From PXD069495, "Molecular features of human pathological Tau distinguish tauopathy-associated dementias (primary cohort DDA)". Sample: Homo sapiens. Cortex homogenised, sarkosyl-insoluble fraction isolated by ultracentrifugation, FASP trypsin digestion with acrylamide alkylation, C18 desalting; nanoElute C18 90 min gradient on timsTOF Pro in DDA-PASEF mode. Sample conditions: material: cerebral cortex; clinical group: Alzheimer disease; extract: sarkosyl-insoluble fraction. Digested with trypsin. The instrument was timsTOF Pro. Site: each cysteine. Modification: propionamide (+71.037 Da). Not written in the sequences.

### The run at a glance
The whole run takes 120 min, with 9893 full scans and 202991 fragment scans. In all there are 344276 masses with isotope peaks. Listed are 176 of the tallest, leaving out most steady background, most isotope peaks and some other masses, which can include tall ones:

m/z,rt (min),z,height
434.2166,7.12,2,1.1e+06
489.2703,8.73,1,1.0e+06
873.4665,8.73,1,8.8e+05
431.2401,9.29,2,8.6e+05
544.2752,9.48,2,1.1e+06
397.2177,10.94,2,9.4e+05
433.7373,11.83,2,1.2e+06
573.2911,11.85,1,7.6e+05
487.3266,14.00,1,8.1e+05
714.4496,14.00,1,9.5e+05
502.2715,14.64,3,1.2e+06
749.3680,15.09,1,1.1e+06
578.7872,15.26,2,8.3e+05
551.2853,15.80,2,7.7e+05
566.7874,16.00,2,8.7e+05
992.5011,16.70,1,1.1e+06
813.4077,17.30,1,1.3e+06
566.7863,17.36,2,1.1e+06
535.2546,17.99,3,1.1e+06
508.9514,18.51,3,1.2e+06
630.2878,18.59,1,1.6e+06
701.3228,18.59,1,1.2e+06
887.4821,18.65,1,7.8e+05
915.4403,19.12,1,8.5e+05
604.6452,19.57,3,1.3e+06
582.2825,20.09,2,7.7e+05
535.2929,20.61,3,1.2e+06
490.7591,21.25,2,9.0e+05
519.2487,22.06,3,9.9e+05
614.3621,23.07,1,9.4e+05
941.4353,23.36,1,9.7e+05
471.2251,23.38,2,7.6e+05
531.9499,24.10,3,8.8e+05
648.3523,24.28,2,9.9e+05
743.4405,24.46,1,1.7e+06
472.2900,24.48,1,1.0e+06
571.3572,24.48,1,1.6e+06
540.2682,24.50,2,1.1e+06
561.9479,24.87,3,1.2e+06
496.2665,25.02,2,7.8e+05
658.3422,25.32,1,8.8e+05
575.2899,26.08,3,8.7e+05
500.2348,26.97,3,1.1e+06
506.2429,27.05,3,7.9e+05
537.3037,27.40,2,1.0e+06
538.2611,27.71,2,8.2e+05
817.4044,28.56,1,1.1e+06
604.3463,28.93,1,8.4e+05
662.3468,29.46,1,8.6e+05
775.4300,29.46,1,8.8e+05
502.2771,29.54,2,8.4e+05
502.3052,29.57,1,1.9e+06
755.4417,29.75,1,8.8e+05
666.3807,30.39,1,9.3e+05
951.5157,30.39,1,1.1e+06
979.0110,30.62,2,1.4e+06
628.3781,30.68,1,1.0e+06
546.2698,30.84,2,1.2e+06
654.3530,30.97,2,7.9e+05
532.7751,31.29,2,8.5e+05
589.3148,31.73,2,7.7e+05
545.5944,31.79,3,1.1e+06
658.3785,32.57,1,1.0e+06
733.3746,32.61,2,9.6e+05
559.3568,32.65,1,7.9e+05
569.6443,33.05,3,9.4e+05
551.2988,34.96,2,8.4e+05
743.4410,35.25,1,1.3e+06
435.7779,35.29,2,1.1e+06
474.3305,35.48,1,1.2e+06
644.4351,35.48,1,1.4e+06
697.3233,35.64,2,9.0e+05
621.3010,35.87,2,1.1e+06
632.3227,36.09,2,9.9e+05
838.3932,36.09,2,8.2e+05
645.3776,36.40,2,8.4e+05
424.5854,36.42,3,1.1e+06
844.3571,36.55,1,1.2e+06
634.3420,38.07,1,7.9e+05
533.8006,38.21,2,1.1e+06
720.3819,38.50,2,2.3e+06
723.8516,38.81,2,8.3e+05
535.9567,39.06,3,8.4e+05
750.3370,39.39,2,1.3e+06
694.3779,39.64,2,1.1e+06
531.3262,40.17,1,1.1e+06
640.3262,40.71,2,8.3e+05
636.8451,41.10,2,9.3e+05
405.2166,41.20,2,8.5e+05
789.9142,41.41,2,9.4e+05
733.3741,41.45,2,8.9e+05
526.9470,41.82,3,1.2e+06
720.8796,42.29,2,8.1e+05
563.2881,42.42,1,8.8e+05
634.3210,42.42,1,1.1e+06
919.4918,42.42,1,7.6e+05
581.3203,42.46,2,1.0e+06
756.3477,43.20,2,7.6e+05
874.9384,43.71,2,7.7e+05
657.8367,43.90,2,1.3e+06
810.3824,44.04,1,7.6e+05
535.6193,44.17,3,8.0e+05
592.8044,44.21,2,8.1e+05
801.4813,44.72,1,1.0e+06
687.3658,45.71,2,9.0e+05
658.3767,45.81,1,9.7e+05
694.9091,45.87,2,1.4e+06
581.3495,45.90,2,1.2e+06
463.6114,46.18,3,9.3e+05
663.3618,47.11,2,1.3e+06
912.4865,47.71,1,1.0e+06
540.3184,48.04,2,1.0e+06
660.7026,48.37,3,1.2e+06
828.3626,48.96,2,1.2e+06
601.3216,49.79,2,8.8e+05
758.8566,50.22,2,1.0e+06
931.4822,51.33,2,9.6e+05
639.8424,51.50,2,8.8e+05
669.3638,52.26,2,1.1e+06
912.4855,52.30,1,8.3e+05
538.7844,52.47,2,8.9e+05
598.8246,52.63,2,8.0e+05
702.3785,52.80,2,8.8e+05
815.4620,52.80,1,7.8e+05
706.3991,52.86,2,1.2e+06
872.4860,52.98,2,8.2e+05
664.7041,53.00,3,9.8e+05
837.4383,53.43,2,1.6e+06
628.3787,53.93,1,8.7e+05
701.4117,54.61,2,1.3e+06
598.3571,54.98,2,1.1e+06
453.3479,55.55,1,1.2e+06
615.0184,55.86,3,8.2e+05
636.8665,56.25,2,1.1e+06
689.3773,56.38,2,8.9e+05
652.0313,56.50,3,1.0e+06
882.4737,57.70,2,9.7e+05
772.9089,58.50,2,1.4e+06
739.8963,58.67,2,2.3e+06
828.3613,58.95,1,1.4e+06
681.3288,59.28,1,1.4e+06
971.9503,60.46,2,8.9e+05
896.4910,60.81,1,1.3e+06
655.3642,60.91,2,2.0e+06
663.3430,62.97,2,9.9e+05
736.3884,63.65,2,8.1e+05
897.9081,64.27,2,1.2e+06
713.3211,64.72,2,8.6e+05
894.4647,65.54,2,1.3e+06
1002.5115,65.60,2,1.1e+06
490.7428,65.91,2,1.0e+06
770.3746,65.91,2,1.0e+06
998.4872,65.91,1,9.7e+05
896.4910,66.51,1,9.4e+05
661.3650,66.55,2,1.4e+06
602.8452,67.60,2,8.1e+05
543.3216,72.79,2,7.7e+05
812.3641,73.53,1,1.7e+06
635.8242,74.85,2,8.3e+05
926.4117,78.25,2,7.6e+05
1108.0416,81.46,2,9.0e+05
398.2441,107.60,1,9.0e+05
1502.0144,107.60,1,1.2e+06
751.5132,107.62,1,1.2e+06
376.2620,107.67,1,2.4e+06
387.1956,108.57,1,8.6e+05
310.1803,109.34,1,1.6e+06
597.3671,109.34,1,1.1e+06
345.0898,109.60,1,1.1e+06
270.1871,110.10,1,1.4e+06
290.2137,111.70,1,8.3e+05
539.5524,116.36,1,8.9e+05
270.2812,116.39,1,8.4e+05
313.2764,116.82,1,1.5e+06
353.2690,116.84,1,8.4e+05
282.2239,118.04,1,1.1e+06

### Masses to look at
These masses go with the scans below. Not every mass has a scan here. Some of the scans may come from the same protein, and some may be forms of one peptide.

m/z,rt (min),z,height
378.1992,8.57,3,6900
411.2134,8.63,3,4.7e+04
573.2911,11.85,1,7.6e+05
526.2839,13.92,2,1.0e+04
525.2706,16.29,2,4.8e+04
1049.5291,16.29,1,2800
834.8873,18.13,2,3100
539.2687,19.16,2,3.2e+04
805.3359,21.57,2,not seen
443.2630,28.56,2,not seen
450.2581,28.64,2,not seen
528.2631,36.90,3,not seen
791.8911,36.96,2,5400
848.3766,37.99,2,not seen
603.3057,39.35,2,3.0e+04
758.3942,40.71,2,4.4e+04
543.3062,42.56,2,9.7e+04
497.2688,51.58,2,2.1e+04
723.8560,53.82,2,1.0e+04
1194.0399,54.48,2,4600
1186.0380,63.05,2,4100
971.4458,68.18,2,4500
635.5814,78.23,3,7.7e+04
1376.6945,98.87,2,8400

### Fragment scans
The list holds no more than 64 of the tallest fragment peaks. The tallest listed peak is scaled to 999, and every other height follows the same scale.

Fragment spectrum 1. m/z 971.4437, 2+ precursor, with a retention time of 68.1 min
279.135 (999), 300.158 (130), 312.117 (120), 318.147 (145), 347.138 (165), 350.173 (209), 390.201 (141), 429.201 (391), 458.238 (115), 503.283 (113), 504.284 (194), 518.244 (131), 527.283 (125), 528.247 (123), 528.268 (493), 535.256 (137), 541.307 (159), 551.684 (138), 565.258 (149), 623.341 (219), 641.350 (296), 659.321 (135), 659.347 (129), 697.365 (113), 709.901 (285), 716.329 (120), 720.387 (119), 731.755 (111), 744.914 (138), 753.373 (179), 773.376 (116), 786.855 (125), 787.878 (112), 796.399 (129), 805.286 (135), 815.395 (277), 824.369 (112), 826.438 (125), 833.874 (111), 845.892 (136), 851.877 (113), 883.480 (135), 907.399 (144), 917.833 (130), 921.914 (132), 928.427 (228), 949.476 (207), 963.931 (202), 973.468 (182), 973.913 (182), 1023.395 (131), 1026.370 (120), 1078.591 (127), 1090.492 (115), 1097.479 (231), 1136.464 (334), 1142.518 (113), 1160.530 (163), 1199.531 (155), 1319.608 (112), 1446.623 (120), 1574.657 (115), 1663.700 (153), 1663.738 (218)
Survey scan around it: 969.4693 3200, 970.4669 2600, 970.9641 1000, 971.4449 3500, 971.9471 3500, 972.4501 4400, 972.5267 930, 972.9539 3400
Ranked matches:
* EAEVVLCGGTESMSQAPY [strong]
From: 3-ketoacyl-CoA thiolase, mitochondrial (ACAA2, P42765)
Fragment assignments:
279.135,y2
350.173,y3
565.258,y5
429.201,b4
528.268,b5
641.350,b6
815.395,b7
1663.738,b16
312.117,b3-18
623.341,b6-18
1446.623,b14-18
1574.657,b15-18
300.158,int(AEV)
347.138,int(MSQ)

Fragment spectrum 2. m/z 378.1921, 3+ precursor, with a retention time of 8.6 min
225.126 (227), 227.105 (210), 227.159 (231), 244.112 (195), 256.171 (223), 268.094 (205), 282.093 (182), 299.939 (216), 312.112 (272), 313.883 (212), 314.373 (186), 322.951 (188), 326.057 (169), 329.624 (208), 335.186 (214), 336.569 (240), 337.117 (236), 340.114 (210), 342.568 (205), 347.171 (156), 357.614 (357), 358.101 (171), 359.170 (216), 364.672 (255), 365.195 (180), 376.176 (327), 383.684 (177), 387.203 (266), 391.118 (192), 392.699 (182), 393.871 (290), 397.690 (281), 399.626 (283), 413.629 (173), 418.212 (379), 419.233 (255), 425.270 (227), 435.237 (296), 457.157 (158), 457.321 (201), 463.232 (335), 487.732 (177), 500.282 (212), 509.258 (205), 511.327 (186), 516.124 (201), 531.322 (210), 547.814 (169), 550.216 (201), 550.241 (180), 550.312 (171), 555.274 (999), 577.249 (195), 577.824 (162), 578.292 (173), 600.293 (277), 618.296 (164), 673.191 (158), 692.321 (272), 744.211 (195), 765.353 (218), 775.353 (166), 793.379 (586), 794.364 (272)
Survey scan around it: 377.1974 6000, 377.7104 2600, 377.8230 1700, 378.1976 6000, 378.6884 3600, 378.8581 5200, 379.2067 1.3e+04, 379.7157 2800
Ranked matches:
* PEITHHCPK [strong]
From: Cell division control protein 42 homolog (CDC42, P60953)
Fragment assignments:
418.212,y3
555.274,y4
692.321,y5
793.379,y6
227.105,b2
578.292,b5
775.353,y6-18
509.258,y8-18^2+

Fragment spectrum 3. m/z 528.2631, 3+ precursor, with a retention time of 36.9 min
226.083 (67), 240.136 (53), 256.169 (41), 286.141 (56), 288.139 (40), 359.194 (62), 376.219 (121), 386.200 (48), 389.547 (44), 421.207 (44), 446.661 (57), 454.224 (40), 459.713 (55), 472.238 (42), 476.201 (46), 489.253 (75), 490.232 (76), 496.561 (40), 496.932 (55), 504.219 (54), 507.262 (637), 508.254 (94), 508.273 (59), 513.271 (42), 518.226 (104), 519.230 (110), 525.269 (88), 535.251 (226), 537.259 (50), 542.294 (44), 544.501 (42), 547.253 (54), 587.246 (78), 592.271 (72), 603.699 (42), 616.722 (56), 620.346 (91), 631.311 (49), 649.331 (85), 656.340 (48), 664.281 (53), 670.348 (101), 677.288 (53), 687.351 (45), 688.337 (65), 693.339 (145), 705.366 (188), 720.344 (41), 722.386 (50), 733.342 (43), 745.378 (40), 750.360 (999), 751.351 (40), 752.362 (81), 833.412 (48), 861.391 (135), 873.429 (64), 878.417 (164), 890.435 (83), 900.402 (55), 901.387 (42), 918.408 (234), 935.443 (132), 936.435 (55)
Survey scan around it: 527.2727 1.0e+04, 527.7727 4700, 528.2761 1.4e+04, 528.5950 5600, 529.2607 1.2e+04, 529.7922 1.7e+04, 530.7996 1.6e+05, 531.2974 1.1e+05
Ranked matches:
* YKENLGQGWMTQK [very strong]
From: Epoxide hydrolase 1 (EPHX1, P07099)
Fragment assignments:
376.219,y3
507.262,y4
693.339,y5
750.360,y6
878.417,y7
935.443,y8
421.207,b3
535.251,b4
833.412,b7
890.435,b8
359.194,y3-17
489.253,y4-18
490.232,y4-17
733.342,y6-17
861.391,y7-17
918.408,y8-17
459.713,y8-17^2+
518.226,b4-17
631.311,b5-17
687.351,b6-18
688.337,b6-17

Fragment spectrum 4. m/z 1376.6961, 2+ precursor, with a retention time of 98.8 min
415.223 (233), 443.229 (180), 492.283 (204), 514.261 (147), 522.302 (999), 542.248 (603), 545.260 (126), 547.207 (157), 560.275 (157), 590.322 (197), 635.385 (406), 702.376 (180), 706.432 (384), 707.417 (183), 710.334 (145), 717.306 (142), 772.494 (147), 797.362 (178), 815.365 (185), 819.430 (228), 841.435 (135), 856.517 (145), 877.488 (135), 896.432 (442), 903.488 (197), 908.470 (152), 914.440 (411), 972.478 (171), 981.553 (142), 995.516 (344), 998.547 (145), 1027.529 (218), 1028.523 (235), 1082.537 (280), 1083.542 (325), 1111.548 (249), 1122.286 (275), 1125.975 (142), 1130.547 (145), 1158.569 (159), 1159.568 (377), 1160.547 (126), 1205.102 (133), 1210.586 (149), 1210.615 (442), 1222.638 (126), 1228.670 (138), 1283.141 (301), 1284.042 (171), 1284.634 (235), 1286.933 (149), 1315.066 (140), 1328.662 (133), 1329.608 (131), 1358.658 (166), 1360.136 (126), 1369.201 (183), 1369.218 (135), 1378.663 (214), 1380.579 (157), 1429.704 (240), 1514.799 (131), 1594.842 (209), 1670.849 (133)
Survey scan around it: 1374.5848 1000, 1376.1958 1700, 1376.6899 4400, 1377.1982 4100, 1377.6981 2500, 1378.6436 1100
Ranked matches:
* VSPETVDSVIMGN[+0.9840]VLQSSSDAIYLAR [weak]
* VSPETVDSVIMGNVLQSSSDAIYLAR with an M+1 precursor [very weak]
The extra dalton could be deamidation or an isotope peak.
From: 3-ketoacyl-CoA thiolase, mitochondrial (ACAA2, P42765)
Fragment assignments for the leading candidate:
522.302,y4
635.385,y5
706.432,y6
908.470,y8
995.516,y9
1082.537,y10
1210.615,y11
815.365,b8
914.440,b9
1027.529,b10
1158.569,b11
1429.704,b14
1670.849,b16
1111.548,y21-17^2+
710.334,b7-18
797.362,b8-18
896.432,b9-18
542.248,int(PETVD)
1028.523,b10 iso1
1083.542,y10 iso1

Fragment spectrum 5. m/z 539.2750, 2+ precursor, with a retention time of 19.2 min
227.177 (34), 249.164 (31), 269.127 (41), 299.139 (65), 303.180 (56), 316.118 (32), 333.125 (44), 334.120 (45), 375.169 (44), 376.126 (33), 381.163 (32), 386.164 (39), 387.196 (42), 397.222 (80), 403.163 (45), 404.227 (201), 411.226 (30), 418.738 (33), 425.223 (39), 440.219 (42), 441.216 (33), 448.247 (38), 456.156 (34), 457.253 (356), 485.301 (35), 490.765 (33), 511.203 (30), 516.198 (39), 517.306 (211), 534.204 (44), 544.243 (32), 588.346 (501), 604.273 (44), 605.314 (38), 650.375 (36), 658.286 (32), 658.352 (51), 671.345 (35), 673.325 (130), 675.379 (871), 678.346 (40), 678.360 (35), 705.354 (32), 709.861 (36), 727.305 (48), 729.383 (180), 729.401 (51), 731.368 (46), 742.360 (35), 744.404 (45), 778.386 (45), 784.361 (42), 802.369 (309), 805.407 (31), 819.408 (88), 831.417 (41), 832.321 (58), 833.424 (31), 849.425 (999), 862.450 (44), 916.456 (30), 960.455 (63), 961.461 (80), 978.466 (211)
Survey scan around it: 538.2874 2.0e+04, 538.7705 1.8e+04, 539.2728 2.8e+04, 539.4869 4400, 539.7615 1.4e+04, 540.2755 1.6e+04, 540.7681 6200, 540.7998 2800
Ranked matches:
* VECSALTQR [very strong]
From: a variant or close relative of Cell division control protein 42 homolog (CDC42, P60953)
Fragment assignments:
303.180,y2
404.227,y3
517.306,y4
588.346,y5
675.379,y6
849.425,y7
425.223,y7^2+
978.466,y8
403.163,b3
387.196,y3-17
658.352,y6-17
831.417,y7-18
960.455,y8-18
375.169,a3
333.125,int(CSA)

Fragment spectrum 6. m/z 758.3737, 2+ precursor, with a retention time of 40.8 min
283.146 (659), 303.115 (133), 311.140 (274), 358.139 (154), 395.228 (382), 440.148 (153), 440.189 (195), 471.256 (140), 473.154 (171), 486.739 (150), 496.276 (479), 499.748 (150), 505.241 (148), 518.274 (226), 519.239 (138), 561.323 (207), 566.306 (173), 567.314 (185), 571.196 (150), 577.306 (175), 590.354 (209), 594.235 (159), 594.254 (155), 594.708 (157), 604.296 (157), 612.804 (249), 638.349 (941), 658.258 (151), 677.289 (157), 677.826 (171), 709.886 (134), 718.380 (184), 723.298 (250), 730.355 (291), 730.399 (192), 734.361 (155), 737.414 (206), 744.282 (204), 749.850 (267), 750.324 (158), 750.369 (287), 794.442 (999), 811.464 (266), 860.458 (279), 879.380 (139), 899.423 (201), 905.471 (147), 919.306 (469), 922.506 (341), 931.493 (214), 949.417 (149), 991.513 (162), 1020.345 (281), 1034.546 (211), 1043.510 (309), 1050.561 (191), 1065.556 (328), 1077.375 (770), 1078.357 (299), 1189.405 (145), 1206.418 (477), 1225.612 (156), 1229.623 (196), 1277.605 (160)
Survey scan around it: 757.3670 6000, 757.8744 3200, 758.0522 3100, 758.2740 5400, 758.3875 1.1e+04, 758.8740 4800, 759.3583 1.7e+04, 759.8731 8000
Ranked matches:
* FGSCQQGVAATFTK [very strong]
From: Integrin alpha-6 (ITGA6, P23229)
Fragment assignments:
395.228,y3
496.276,y4
567.314,y5
638.349,y6
737.414,y7
794.442,y8
922.506,y9
1050.561,y10
612.804,y11^2+
594.235,b5
949.417,b9
905.471,y9-17
604.296,y11-17^2+
749.850,precursor-17^2+

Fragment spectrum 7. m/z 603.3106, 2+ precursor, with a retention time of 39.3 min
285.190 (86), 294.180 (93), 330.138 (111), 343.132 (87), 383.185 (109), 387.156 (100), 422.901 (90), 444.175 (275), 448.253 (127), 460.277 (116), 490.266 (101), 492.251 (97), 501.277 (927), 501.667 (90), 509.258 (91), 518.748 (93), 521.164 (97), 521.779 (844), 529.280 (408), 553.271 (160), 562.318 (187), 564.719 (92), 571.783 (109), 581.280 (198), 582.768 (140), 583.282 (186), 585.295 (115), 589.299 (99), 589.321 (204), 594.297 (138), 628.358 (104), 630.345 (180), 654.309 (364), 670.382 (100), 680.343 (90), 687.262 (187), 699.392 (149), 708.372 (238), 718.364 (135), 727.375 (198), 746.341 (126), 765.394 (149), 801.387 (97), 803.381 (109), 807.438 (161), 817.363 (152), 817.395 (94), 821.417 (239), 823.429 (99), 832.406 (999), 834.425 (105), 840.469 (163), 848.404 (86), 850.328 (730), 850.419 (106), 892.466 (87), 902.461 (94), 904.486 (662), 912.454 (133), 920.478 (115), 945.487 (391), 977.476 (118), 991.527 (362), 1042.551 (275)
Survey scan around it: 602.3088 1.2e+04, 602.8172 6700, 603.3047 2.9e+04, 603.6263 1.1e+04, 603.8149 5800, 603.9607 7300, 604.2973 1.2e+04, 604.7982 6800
Ranked matches:
* YPINEEALEK [very strong]
From: 1-phosphatidylinositol 4,5-bisphosphate phosphodiesterase gamma-1 (PLCG1, P19174)
Fragment assignments:
460.277,y4
589.321,y5
718.364,y6
832.406,y7
945.487,y8
1042.551,y9
521.779,y9^2+
746.341,b6
817.363,b7
912.454,b8-18
594.297,precursor-18^2+
444.175,int(NEEA)
654.309,int(PINEEA)

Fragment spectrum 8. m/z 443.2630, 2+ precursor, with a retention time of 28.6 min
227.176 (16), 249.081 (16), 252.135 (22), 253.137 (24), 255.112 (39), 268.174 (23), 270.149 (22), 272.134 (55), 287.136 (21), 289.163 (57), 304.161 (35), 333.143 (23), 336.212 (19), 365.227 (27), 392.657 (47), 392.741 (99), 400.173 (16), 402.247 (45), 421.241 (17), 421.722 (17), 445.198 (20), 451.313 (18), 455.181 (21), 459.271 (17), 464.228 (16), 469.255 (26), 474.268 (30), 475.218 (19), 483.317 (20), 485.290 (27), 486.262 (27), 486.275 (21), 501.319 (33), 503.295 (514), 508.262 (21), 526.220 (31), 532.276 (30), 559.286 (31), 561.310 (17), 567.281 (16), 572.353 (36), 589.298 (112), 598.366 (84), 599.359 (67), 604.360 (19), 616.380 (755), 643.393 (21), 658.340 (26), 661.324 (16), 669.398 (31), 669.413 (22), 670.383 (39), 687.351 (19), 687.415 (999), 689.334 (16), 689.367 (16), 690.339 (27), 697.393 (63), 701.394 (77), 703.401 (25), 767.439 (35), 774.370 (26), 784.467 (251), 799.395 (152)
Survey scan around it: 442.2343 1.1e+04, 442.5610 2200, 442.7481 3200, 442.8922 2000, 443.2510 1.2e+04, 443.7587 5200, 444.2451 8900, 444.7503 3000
Ranked matches:
* TPALTINR [very strong]
From: 3-ketoacyl-CoA thiolase, mitochondrial (ACAA2, P42765)
Fragment assignments:
289.163,y2
402.247,y3
503.295,y4
616.380,y5
687.415,y6
784.467,y7
392.741,y7^2+
270.149,b3
272.134,y2-17
485.290,y4-18
486.262,y4-17
598.366,y5-18
599.359,y5-17
669.398,y6-18
670.383,y6-17
767.439,y7-17
252.135,b3-18

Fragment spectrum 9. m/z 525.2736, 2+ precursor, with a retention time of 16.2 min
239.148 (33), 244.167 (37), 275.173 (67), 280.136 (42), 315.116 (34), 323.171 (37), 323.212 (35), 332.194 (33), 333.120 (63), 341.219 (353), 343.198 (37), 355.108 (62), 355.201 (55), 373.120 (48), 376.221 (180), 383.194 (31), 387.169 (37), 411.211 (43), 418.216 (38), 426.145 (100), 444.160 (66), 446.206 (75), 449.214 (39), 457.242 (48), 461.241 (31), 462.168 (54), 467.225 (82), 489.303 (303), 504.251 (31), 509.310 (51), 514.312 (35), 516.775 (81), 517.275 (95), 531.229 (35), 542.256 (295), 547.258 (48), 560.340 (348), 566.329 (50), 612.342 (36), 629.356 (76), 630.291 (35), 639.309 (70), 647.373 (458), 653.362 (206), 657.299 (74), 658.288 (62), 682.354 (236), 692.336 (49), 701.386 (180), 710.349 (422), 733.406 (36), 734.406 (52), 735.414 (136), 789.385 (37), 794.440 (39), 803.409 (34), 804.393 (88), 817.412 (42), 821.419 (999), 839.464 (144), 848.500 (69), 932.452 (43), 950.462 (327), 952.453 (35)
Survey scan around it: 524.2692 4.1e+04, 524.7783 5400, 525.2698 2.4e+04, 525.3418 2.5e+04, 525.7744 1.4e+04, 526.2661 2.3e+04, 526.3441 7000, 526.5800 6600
Ranked matches:
* VECSALTQK [very strong]
From: Cell division control protein 42 homolog (CDC42, P60953) (or a close relative)
Fragment assignments:
275.173,y2
376.221,y3
489.303,y4
560.340,y5
647.373,y6
821.419,y7
411.211,y7^2+
950.462,y8
629.356,y6-18
803.409,y7-18
804.393,y7-17
932.452,y8-18
467.225,y8-17^2+
333.120,int(CSA)
343.198,int(LTQ)
446.206,int(CSAL)
462.168,int(ECSA)

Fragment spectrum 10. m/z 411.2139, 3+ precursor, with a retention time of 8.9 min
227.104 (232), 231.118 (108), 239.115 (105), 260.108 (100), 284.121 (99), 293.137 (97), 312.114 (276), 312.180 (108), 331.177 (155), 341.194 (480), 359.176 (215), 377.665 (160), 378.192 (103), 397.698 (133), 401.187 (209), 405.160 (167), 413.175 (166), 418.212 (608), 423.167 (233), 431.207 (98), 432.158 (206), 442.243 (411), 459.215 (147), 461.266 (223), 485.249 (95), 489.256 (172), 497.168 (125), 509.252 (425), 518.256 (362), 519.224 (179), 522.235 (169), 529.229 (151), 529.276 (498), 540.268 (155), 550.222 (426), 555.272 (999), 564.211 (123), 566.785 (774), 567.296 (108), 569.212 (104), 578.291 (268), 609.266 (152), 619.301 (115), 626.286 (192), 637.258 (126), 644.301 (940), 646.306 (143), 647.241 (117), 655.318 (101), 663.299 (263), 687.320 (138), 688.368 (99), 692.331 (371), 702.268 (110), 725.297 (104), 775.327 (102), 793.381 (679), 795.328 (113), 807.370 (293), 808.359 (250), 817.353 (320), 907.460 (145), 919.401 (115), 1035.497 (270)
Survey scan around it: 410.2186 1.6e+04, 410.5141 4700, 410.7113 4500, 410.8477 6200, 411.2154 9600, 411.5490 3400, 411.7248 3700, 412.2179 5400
Relative to scan 2, the neutral mass is about 99.07 Da heavier. Shared peaks include that scan's y3, y4, y5 and y6.
Ranked matches:
* VPEITHHCPK [very strong]
From: Cell division control protein 42 homolog (CDC42, P60953)
Fragment assignments:
418.212,y3
555.272,y4
692.331,y5
793.381,y6
1035.497,y8
518.256,y8^2+
566.785,y9^2+
378.192,y9^3+
401.187,y3-17
509.252,y8-18^2+
489.256,int(ITHH)
550.222,int(THHC)
578.291,int(PEITH)

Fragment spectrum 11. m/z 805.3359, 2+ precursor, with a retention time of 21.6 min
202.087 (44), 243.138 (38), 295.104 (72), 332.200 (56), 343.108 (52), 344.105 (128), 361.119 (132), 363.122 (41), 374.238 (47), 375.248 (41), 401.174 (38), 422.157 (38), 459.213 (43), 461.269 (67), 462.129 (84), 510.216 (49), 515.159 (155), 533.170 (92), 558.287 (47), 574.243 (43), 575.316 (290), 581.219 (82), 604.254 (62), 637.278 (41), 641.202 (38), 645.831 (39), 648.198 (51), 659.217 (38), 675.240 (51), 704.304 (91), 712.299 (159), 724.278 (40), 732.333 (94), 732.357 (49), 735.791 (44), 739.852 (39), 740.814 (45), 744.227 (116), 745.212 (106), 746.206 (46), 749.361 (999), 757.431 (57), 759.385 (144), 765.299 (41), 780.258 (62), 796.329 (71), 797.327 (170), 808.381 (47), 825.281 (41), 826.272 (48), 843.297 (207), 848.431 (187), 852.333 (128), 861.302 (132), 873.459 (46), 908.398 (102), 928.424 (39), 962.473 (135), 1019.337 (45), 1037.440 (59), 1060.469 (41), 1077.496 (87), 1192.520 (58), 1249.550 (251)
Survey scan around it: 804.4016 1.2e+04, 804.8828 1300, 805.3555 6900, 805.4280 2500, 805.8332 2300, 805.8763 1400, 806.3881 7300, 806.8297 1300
Ranked matches:
* EGCGDDNVCNSNLK [very strong]
From: Integrin alpha-6 (ITGA6, P23229)
Fragment assignments:
374.238,y3
461.269,y4
575.316,y5
749.361,y6
848.431,y7
962.473,y8
1077.496,y9
1192.520,y10
1249.550,y11
712.299,y12^2+
740.814,y13^2+
361.119,b3
533.170,b5
648.198,b6
861.302,b8
558.287,y5-17
732.333,y6-17
1060.469,y9-17
343.108,b3-18
515.159,b5-18
744.227,b7-18
745.212,b7-17
843.297,b8-18
796.329,precursor-18^2+
462.129,int(CGDD)

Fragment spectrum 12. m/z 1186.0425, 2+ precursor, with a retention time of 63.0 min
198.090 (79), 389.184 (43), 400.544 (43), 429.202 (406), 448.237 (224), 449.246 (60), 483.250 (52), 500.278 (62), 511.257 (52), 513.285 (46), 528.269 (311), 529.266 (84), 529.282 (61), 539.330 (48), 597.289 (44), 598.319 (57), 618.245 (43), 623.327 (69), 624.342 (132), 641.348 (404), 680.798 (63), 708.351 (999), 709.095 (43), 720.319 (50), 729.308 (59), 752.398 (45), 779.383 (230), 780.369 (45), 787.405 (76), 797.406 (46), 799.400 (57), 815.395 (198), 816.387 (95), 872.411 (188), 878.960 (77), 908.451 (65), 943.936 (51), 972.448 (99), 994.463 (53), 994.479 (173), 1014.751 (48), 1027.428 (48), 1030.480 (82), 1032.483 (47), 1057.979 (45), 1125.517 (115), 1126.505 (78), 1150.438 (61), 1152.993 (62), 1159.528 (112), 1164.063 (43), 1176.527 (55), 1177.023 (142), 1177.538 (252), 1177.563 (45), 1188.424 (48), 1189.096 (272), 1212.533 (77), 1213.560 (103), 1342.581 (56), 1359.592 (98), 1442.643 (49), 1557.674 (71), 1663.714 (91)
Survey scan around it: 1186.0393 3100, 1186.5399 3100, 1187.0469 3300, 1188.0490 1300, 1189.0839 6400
Against scan 1, this peptide measures about 429.20 Da heavier. Shared peaks include that scan's b4, b5, b6, b7 and b16. Shifted by that mass: scan 1's y3 to 779.383 (y6 here).
Ranked matches:
* EAEVVLCGGTESMSQAPYCVR [very strong]
From: 3-ketoacyl-CoA thiolase, mitochondrial (ACAA2, P42765)
Fragment assignments:
448.237,y3
708.351,y5
779.383,y6
994.479,y8
1125.517,y9
1212.533,y10
1442.643,y12
429.202,b4
528.269,b5
641.348,b6
815.395,b7
872.411,b8
1030.480,b10
1159.528,b11
1663.714,b16
1359.592,b13-18
787.405,a7
1177.023,precursor-18^2+
1177.538,precursor-17^2+

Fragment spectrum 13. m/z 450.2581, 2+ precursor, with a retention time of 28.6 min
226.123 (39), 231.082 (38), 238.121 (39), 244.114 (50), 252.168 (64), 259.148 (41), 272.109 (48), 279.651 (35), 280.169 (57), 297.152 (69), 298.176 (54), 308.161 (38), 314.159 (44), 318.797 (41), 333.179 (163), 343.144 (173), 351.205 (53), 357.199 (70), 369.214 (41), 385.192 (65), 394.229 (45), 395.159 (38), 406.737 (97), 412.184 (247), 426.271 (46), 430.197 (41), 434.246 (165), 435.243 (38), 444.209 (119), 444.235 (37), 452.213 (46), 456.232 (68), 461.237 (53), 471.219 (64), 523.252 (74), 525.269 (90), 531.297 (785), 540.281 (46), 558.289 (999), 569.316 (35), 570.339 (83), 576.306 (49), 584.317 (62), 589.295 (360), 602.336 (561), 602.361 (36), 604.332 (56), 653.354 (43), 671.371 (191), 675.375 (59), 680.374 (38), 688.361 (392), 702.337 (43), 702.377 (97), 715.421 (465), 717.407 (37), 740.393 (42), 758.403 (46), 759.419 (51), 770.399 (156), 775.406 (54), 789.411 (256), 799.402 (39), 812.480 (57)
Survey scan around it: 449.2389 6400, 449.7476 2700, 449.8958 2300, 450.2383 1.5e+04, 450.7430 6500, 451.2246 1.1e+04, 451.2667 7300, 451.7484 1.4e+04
Ranked matches:
* SPIAPCIK [very strong]
From: Netrin-1 (NTN1, O95631)
Fragment assignments:
434.246,y3
531.297,y4
602.336,y5
715.421,y6
812.480,y7
406.737,y7^2+
298.176,b3
369.214,b4
280.169,b3-18
351.205,b4-18
343.144,int(APC)
385.192,int(PCI)
456.232,int(IAPC)

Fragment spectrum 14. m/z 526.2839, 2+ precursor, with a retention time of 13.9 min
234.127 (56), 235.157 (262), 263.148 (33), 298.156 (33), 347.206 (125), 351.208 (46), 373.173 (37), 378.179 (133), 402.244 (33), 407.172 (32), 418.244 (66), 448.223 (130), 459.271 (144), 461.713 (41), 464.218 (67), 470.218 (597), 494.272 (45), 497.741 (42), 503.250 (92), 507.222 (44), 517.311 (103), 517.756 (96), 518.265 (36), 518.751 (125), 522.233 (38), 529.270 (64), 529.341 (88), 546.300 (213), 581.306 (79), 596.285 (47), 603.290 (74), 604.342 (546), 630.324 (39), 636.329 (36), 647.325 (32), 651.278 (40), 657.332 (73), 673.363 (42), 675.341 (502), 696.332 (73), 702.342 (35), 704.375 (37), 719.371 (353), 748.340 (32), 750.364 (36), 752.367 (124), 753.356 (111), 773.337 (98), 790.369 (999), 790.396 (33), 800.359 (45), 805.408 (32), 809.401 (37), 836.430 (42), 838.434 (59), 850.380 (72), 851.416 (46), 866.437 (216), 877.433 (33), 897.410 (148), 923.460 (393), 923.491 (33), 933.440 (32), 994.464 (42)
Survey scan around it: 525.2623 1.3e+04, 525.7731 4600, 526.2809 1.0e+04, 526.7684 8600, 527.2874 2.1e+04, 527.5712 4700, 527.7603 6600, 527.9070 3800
Ranked matches:
* KGFN[+0.9840]SVATAR [very strong]
From: Epoxide hydrolase 1 (EPHX1, P07099)
Fragment assignments:
347.206,y3
418.244,y4
517.311,y5
604.342,y6
719.371,y7
866.437,y8
923.460,y9
448.223,b4
877.433,b9
702.342,y7-17
373.173,int(N[+0.9840]SVA)

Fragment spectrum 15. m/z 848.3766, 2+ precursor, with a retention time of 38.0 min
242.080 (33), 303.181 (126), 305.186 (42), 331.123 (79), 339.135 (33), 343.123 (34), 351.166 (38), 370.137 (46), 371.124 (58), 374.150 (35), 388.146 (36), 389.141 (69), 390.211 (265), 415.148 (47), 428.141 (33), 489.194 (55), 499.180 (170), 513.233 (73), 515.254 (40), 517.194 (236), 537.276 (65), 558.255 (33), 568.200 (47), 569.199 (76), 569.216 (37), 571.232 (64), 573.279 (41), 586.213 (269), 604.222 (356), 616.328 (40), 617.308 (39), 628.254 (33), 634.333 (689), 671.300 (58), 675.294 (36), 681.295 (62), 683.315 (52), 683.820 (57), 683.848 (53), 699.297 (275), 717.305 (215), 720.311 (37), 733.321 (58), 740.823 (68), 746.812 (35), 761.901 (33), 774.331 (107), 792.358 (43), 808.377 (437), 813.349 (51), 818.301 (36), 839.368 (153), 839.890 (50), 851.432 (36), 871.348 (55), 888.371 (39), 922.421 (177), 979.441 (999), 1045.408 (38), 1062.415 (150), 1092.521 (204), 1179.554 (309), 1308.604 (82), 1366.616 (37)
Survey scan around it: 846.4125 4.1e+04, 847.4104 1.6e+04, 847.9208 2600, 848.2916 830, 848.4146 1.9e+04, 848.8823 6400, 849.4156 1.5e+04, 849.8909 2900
Ranked matches:
* AGSDGESIGNCPFSQR [very strong]
From: Chloride intracellular channel protein 4 (CLIC4, Q9Y696)
Fragment assignments:
303.181,y2
390.211,y3
537.276,y4
634.333,y5
808.377,y6
922.421,y7
979.441,y8
1092.521,y9
1179.554,y10
1308.604,y11
683.315,y12^2+
740.823,y13^2+
331.123,b4
388.146,b5
517.194,b6
604.222,b7
717.305,b8
774.331,b9
888.371,b10
1062.415,b11
616.328,y5-18
617.308,y5-17
370.137,b5-18
499.180,b6-18
586.213,b7-18
699.297,b8-18
871.348,b10-17
489.194,a6
839.368,precursor-18^2+
683.820,y12^2+ iso1

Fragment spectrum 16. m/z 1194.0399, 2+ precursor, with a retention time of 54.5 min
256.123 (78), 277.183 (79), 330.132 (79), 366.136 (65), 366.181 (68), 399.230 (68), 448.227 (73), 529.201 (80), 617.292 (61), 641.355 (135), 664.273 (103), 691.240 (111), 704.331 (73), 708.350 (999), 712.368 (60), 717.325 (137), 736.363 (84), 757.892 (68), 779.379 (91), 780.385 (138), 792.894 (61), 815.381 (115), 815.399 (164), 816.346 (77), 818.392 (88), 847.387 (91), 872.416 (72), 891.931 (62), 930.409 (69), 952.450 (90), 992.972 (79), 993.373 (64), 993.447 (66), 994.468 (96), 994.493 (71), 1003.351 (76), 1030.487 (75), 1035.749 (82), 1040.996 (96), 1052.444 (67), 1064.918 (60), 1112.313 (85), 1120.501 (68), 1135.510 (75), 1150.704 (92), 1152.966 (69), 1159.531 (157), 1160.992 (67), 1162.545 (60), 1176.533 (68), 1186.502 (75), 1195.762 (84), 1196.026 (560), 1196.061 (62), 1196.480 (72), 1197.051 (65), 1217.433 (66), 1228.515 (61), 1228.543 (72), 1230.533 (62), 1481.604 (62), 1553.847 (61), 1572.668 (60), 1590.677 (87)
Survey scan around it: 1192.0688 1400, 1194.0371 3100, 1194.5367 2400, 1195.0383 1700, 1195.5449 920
Compared with scan 12, this peptide measures about 15.99 Da heavier. Recurring here: scan 12's b7, b8, b10, b11, y3, y5, y6 and y8. Shifted by that mass: scan 12's y10 to 1228.543.
Ranked matches:
* EAEVVLCGGTESM[+15.9949]SQAPYCVR [very strong]
From: 3-ketoacyl-CoA thiolase, mitochondrial (ACAA2, P42765)
Fragment assignments:
448.227,y3
708.350,y5
779.379,y6
994.468,y8
1228.543,y10
1572.668,y14
930.409,y16^2+
330.132,b3
641.355,b6
815.399,b7
872.416,b8
1030.487,b10
1159.531,b11
1120.501,y20-18^2+
1590.677,b15-18

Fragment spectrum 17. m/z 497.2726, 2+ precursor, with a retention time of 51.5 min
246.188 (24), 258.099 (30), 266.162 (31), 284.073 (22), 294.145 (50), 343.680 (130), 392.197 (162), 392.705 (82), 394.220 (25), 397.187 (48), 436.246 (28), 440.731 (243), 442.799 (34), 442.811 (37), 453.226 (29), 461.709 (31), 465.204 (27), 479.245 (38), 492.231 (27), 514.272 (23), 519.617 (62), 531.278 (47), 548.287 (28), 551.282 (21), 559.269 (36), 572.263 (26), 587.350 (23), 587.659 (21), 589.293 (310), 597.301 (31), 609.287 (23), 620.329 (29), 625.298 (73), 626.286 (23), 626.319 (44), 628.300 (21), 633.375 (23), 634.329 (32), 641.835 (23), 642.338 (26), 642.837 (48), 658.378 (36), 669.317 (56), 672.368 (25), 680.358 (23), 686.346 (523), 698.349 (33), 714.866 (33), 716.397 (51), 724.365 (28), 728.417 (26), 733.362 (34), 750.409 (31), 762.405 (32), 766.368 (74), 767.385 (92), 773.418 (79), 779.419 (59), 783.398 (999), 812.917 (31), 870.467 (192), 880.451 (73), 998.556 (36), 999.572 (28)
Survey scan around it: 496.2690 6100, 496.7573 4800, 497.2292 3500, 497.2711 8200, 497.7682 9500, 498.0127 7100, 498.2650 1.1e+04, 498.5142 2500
Ranked matches:
* LPPPPMWR [very strong]
From: RNA-binding protein with serine-rich domain 1 (RNPS1, Q15287)
Fragment assignments:
492.231,y3
589.293,y4
686.346,y5
343.680,y5^2+
783.398,y6
392.197,y6^2+
880.451,y7
440.731,y7^2+
572.263,y4-17
669.317,y5-17
766.368,y6-17
609.287,int(PPPMW)

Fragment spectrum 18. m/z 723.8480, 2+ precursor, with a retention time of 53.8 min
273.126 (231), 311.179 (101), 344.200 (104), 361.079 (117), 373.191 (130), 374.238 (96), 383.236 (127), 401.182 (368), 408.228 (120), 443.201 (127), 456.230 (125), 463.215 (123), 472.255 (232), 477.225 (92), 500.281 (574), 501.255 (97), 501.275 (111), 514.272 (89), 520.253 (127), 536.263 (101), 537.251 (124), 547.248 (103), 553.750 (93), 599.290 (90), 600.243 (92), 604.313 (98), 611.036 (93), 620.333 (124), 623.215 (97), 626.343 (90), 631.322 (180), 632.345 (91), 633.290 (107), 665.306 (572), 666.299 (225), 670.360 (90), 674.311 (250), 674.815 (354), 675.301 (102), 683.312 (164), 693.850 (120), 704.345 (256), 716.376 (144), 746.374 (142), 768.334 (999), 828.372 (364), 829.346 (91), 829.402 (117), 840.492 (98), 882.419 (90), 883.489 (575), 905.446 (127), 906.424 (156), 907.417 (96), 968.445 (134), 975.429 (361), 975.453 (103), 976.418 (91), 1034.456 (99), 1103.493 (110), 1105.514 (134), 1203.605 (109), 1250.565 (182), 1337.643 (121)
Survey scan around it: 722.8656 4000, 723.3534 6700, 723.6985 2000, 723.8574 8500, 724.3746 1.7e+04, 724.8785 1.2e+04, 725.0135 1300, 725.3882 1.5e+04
Ranked matches:
* VPFQFYSTQCR [very strong]
From: Netrin-1 (NTN1, O95631)
Fragment assignments:
477.225,y3
665.306,y5
828.372,y6
975.429,y7
1103.493,y8
1250.565,y9
674.311,y10^2+
344.200,b3
472.255,b4
373.191,int(PFQ)
520.253,int(PFQF)
674.815,y10^2+ iso1

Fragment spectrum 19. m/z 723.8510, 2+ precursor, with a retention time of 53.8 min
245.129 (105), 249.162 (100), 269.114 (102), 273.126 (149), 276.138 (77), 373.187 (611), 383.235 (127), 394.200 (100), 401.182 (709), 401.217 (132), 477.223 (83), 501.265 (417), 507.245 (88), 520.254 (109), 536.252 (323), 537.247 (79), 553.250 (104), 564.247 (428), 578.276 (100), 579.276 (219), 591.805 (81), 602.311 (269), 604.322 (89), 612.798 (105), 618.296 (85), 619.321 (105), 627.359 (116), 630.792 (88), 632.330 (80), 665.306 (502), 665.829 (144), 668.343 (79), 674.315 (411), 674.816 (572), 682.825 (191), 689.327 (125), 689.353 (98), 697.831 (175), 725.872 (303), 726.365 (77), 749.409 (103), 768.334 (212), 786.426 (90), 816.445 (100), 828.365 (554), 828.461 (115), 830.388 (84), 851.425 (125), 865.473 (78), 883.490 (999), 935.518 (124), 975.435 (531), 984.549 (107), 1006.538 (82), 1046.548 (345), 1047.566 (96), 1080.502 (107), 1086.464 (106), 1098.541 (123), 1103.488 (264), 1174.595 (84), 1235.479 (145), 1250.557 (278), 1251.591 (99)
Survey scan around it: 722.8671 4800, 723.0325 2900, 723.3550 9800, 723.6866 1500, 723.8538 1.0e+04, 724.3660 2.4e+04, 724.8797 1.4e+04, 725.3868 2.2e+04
Same precursor as scan 18 and at about the same time. The peaks in common include scan 18's y3, y5, y6, y7, y8, y9 and y10^2+.
Ranked matches:
* VPFQFYSTQCR [very strong]
From: Netrin-1 (NTN1, O95631)
Fragment assignments:
477.223,y3
578.276,y4
665.306,y5
828.365,y6
975.435,y7
1103.488,y8
1250.557,y9
674.315,y10^2+
619.321,b5
1098.541,b9
1086.464,y8-17
851.425,b7-18
1080.502,b9-18
373.187,int(PFQ)
520.254,int(PFQF)
674.816,y10^2+ iso1

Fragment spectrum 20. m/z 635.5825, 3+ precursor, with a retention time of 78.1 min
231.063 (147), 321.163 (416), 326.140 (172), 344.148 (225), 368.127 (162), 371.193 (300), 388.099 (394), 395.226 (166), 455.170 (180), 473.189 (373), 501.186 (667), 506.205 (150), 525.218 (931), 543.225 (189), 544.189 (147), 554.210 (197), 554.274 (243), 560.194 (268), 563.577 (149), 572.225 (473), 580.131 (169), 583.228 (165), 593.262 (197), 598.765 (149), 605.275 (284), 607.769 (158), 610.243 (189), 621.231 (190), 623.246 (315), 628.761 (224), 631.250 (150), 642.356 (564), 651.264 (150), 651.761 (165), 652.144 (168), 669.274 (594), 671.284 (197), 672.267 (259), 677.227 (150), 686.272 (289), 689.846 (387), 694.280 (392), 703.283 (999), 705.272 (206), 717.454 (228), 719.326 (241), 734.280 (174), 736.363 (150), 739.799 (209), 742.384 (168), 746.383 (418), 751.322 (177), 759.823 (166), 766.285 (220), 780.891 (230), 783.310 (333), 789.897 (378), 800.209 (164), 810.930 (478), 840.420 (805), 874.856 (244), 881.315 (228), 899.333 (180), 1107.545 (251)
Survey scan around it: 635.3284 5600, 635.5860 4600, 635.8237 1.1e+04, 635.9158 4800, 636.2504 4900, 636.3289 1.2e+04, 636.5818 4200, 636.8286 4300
Ranked matches:
* IEDDM[+15.9949]DGGDWSFCDGR [weak]
From: Integrin alpha-6 (ITGA6, P23229), if the peptide is right
Fragment assignments:
473.189,b4
651.264,y5-17
455.170,b4-18

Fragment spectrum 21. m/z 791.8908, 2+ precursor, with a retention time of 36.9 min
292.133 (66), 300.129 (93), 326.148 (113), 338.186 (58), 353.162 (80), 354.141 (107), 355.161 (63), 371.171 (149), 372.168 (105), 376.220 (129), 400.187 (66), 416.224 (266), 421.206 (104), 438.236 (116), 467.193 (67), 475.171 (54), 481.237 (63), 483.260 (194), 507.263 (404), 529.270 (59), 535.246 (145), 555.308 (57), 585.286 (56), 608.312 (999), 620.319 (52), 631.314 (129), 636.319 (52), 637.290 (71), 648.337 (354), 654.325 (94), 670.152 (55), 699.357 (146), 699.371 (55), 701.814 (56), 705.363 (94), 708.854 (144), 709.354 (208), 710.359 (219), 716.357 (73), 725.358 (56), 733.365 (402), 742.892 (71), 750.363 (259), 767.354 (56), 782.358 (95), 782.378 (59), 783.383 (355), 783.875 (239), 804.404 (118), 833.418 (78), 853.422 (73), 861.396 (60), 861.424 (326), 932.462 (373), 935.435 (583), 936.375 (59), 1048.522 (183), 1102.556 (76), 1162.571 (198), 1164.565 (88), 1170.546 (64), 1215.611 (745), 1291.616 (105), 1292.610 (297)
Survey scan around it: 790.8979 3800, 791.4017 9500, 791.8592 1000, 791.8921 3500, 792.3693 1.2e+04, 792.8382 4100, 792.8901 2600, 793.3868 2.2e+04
Same neutral mass as scan 3, in a different charge state and at about the same time. Recurring here: scan 3's b3, b4, b7, y3, y4, y6 and y8.
Ranked matches:
* YKENLGQGWMTQK [very strong]
From: Epoxide hydrolase 1 (EPHX1, P07099)
Fragment assignments:
376.220,y3
507.263,y4
750.363,y6
935.435,y8
1048.522,y9
1162.571,y10
1291.616,y11
710.359,y12^2+
421.206,b3
535.246,b4
648.337,b5
705.363,b6
833.418,b7
861.396,y7-17
631.314,b5-17
783.383,precursor-17^2+
372.168,int(QGW)

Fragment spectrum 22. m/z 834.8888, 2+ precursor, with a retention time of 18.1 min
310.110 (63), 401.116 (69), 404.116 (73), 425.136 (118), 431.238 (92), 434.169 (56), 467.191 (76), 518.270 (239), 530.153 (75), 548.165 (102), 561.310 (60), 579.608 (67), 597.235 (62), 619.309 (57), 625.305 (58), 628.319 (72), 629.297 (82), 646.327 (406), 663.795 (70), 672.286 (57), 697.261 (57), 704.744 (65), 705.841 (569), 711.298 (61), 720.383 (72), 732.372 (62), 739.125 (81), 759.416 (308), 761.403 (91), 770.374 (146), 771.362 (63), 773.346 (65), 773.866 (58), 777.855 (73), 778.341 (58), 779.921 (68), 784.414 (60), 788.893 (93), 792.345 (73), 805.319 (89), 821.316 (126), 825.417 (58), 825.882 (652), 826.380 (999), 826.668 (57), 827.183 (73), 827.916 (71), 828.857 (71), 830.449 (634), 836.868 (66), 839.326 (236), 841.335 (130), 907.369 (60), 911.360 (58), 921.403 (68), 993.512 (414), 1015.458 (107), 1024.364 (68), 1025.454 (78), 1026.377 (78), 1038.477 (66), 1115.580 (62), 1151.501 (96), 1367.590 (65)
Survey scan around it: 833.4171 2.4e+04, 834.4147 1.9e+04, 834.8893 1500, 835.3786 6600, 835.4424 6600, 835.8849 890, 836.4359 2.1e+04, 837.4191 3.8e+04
Ranked matches:
* EECDKYALQSQQR [very strong]
From: 3-ketoacyl-CoA thiolase, mitochondrial (ACAA2, P42765)
Fragment assignments:
431.238,y3
518.270,y4
646.327,y5
759.416,y6
830.449,y7
993.512,y8
561.310,y9^2+
705.841,y11^2+
770.374,y12^2+
548.165,b4
839.326,b6
1151.501,b9
628.319,y5-18
629.297,y5-17
530.153,b4-18
821.316,b6-18
825.882,precursor-18^2+
826.380,precursor-17^2+

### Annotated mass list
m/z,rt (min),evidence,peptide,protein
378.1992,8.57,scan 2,PEITHHCPK,CDC42
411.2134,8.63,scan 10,VPEITHHCPK,CDC42
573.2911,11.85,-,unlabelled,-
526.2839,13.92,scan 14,KGFN[+0.9840]SVATAR,EPHX1
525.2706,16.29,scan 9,VECSALTQK,CDC42 (or a close relative)
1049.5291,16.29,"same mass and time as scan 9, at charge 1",VECSALTQK,CDC42 (or a close relative)
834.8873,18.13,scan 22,EECDKYALQSQQR,ACAA2
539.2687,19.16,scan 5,VECSALTQR,a variant or close relative of CDC42
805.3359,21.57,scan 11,EGCGDDNVCNSNLK,ITGA6
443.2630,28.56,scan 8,TPALTINR,ACAA2
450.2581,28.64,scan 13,SPIAPCIK,NTN1
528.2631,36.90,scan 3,YKENLGQGWMTQK,EPHX1
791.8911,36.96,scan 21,YKENLGQGWMTQK,EPHX1
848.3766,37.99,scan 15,AGSDGESIGNCPFSQR,CLIC4
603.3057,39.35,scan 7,YPINEEALEK,PLCG1
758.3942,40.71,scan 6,FGSCQQGVAATFTK,ITGA6
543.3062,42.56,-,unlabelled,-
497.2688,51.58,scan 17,LPPPPMWR,RNPS1
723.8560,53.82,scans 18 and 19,VPFQFYSTQCR,NTN1
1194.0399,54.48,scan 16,EAEVVLCGGTESM[+15.9949]SQAPYCVR,ACAA2
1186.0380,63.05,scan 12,EAEVVLCGGTESMSQAPYCVR,ACAA2
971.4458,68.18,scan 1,EAEVVLCGGTESMSQAPY,ACAA2
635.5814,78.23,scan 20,IEDDM[+15.9949]DGGDWSFCDGR (uncertain),"ITGA6, if the peptide is right"
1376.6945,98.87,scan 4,VSPETVDSVIMGN[+0.9840]VLQSSSDAIYLAR (uncertain),ACAA2

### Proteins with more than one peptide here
- Scans 1, 4, 8, 12, 16 and 22: 5 peptides of 3-ketoacyl-CoA thiolase, mitochondrial (ACAA2, P42765). These scans cover residues 46-71, 83-90, 110-130 and 177-189 of its 397 residues.
- Scans 2, 5, 9 and 10: 4 peptides of Cell division control protein 42 homolog (CDC42, P60953) or of its close relatives.
- Scans 3, 14 and 21: 2 peptides of Epoxide hydrolase 1 (EPHX1, P07099). These scans cover residues 197-206 and 374-386 of its 455 residues.
- Scans 6 and 11: 2 peptides of Integrin alpha-6 (ITGA6, P23229). These scans cover residues 185-198 and 663-676 of its 1130 residues. Scan 20 may belong here too.
- Scans 13, 18 and 19: 2 peptides of Netrin-1 (NTN1, O95631). These scans cover residues 172-182 and 446-453 of its 604 residues.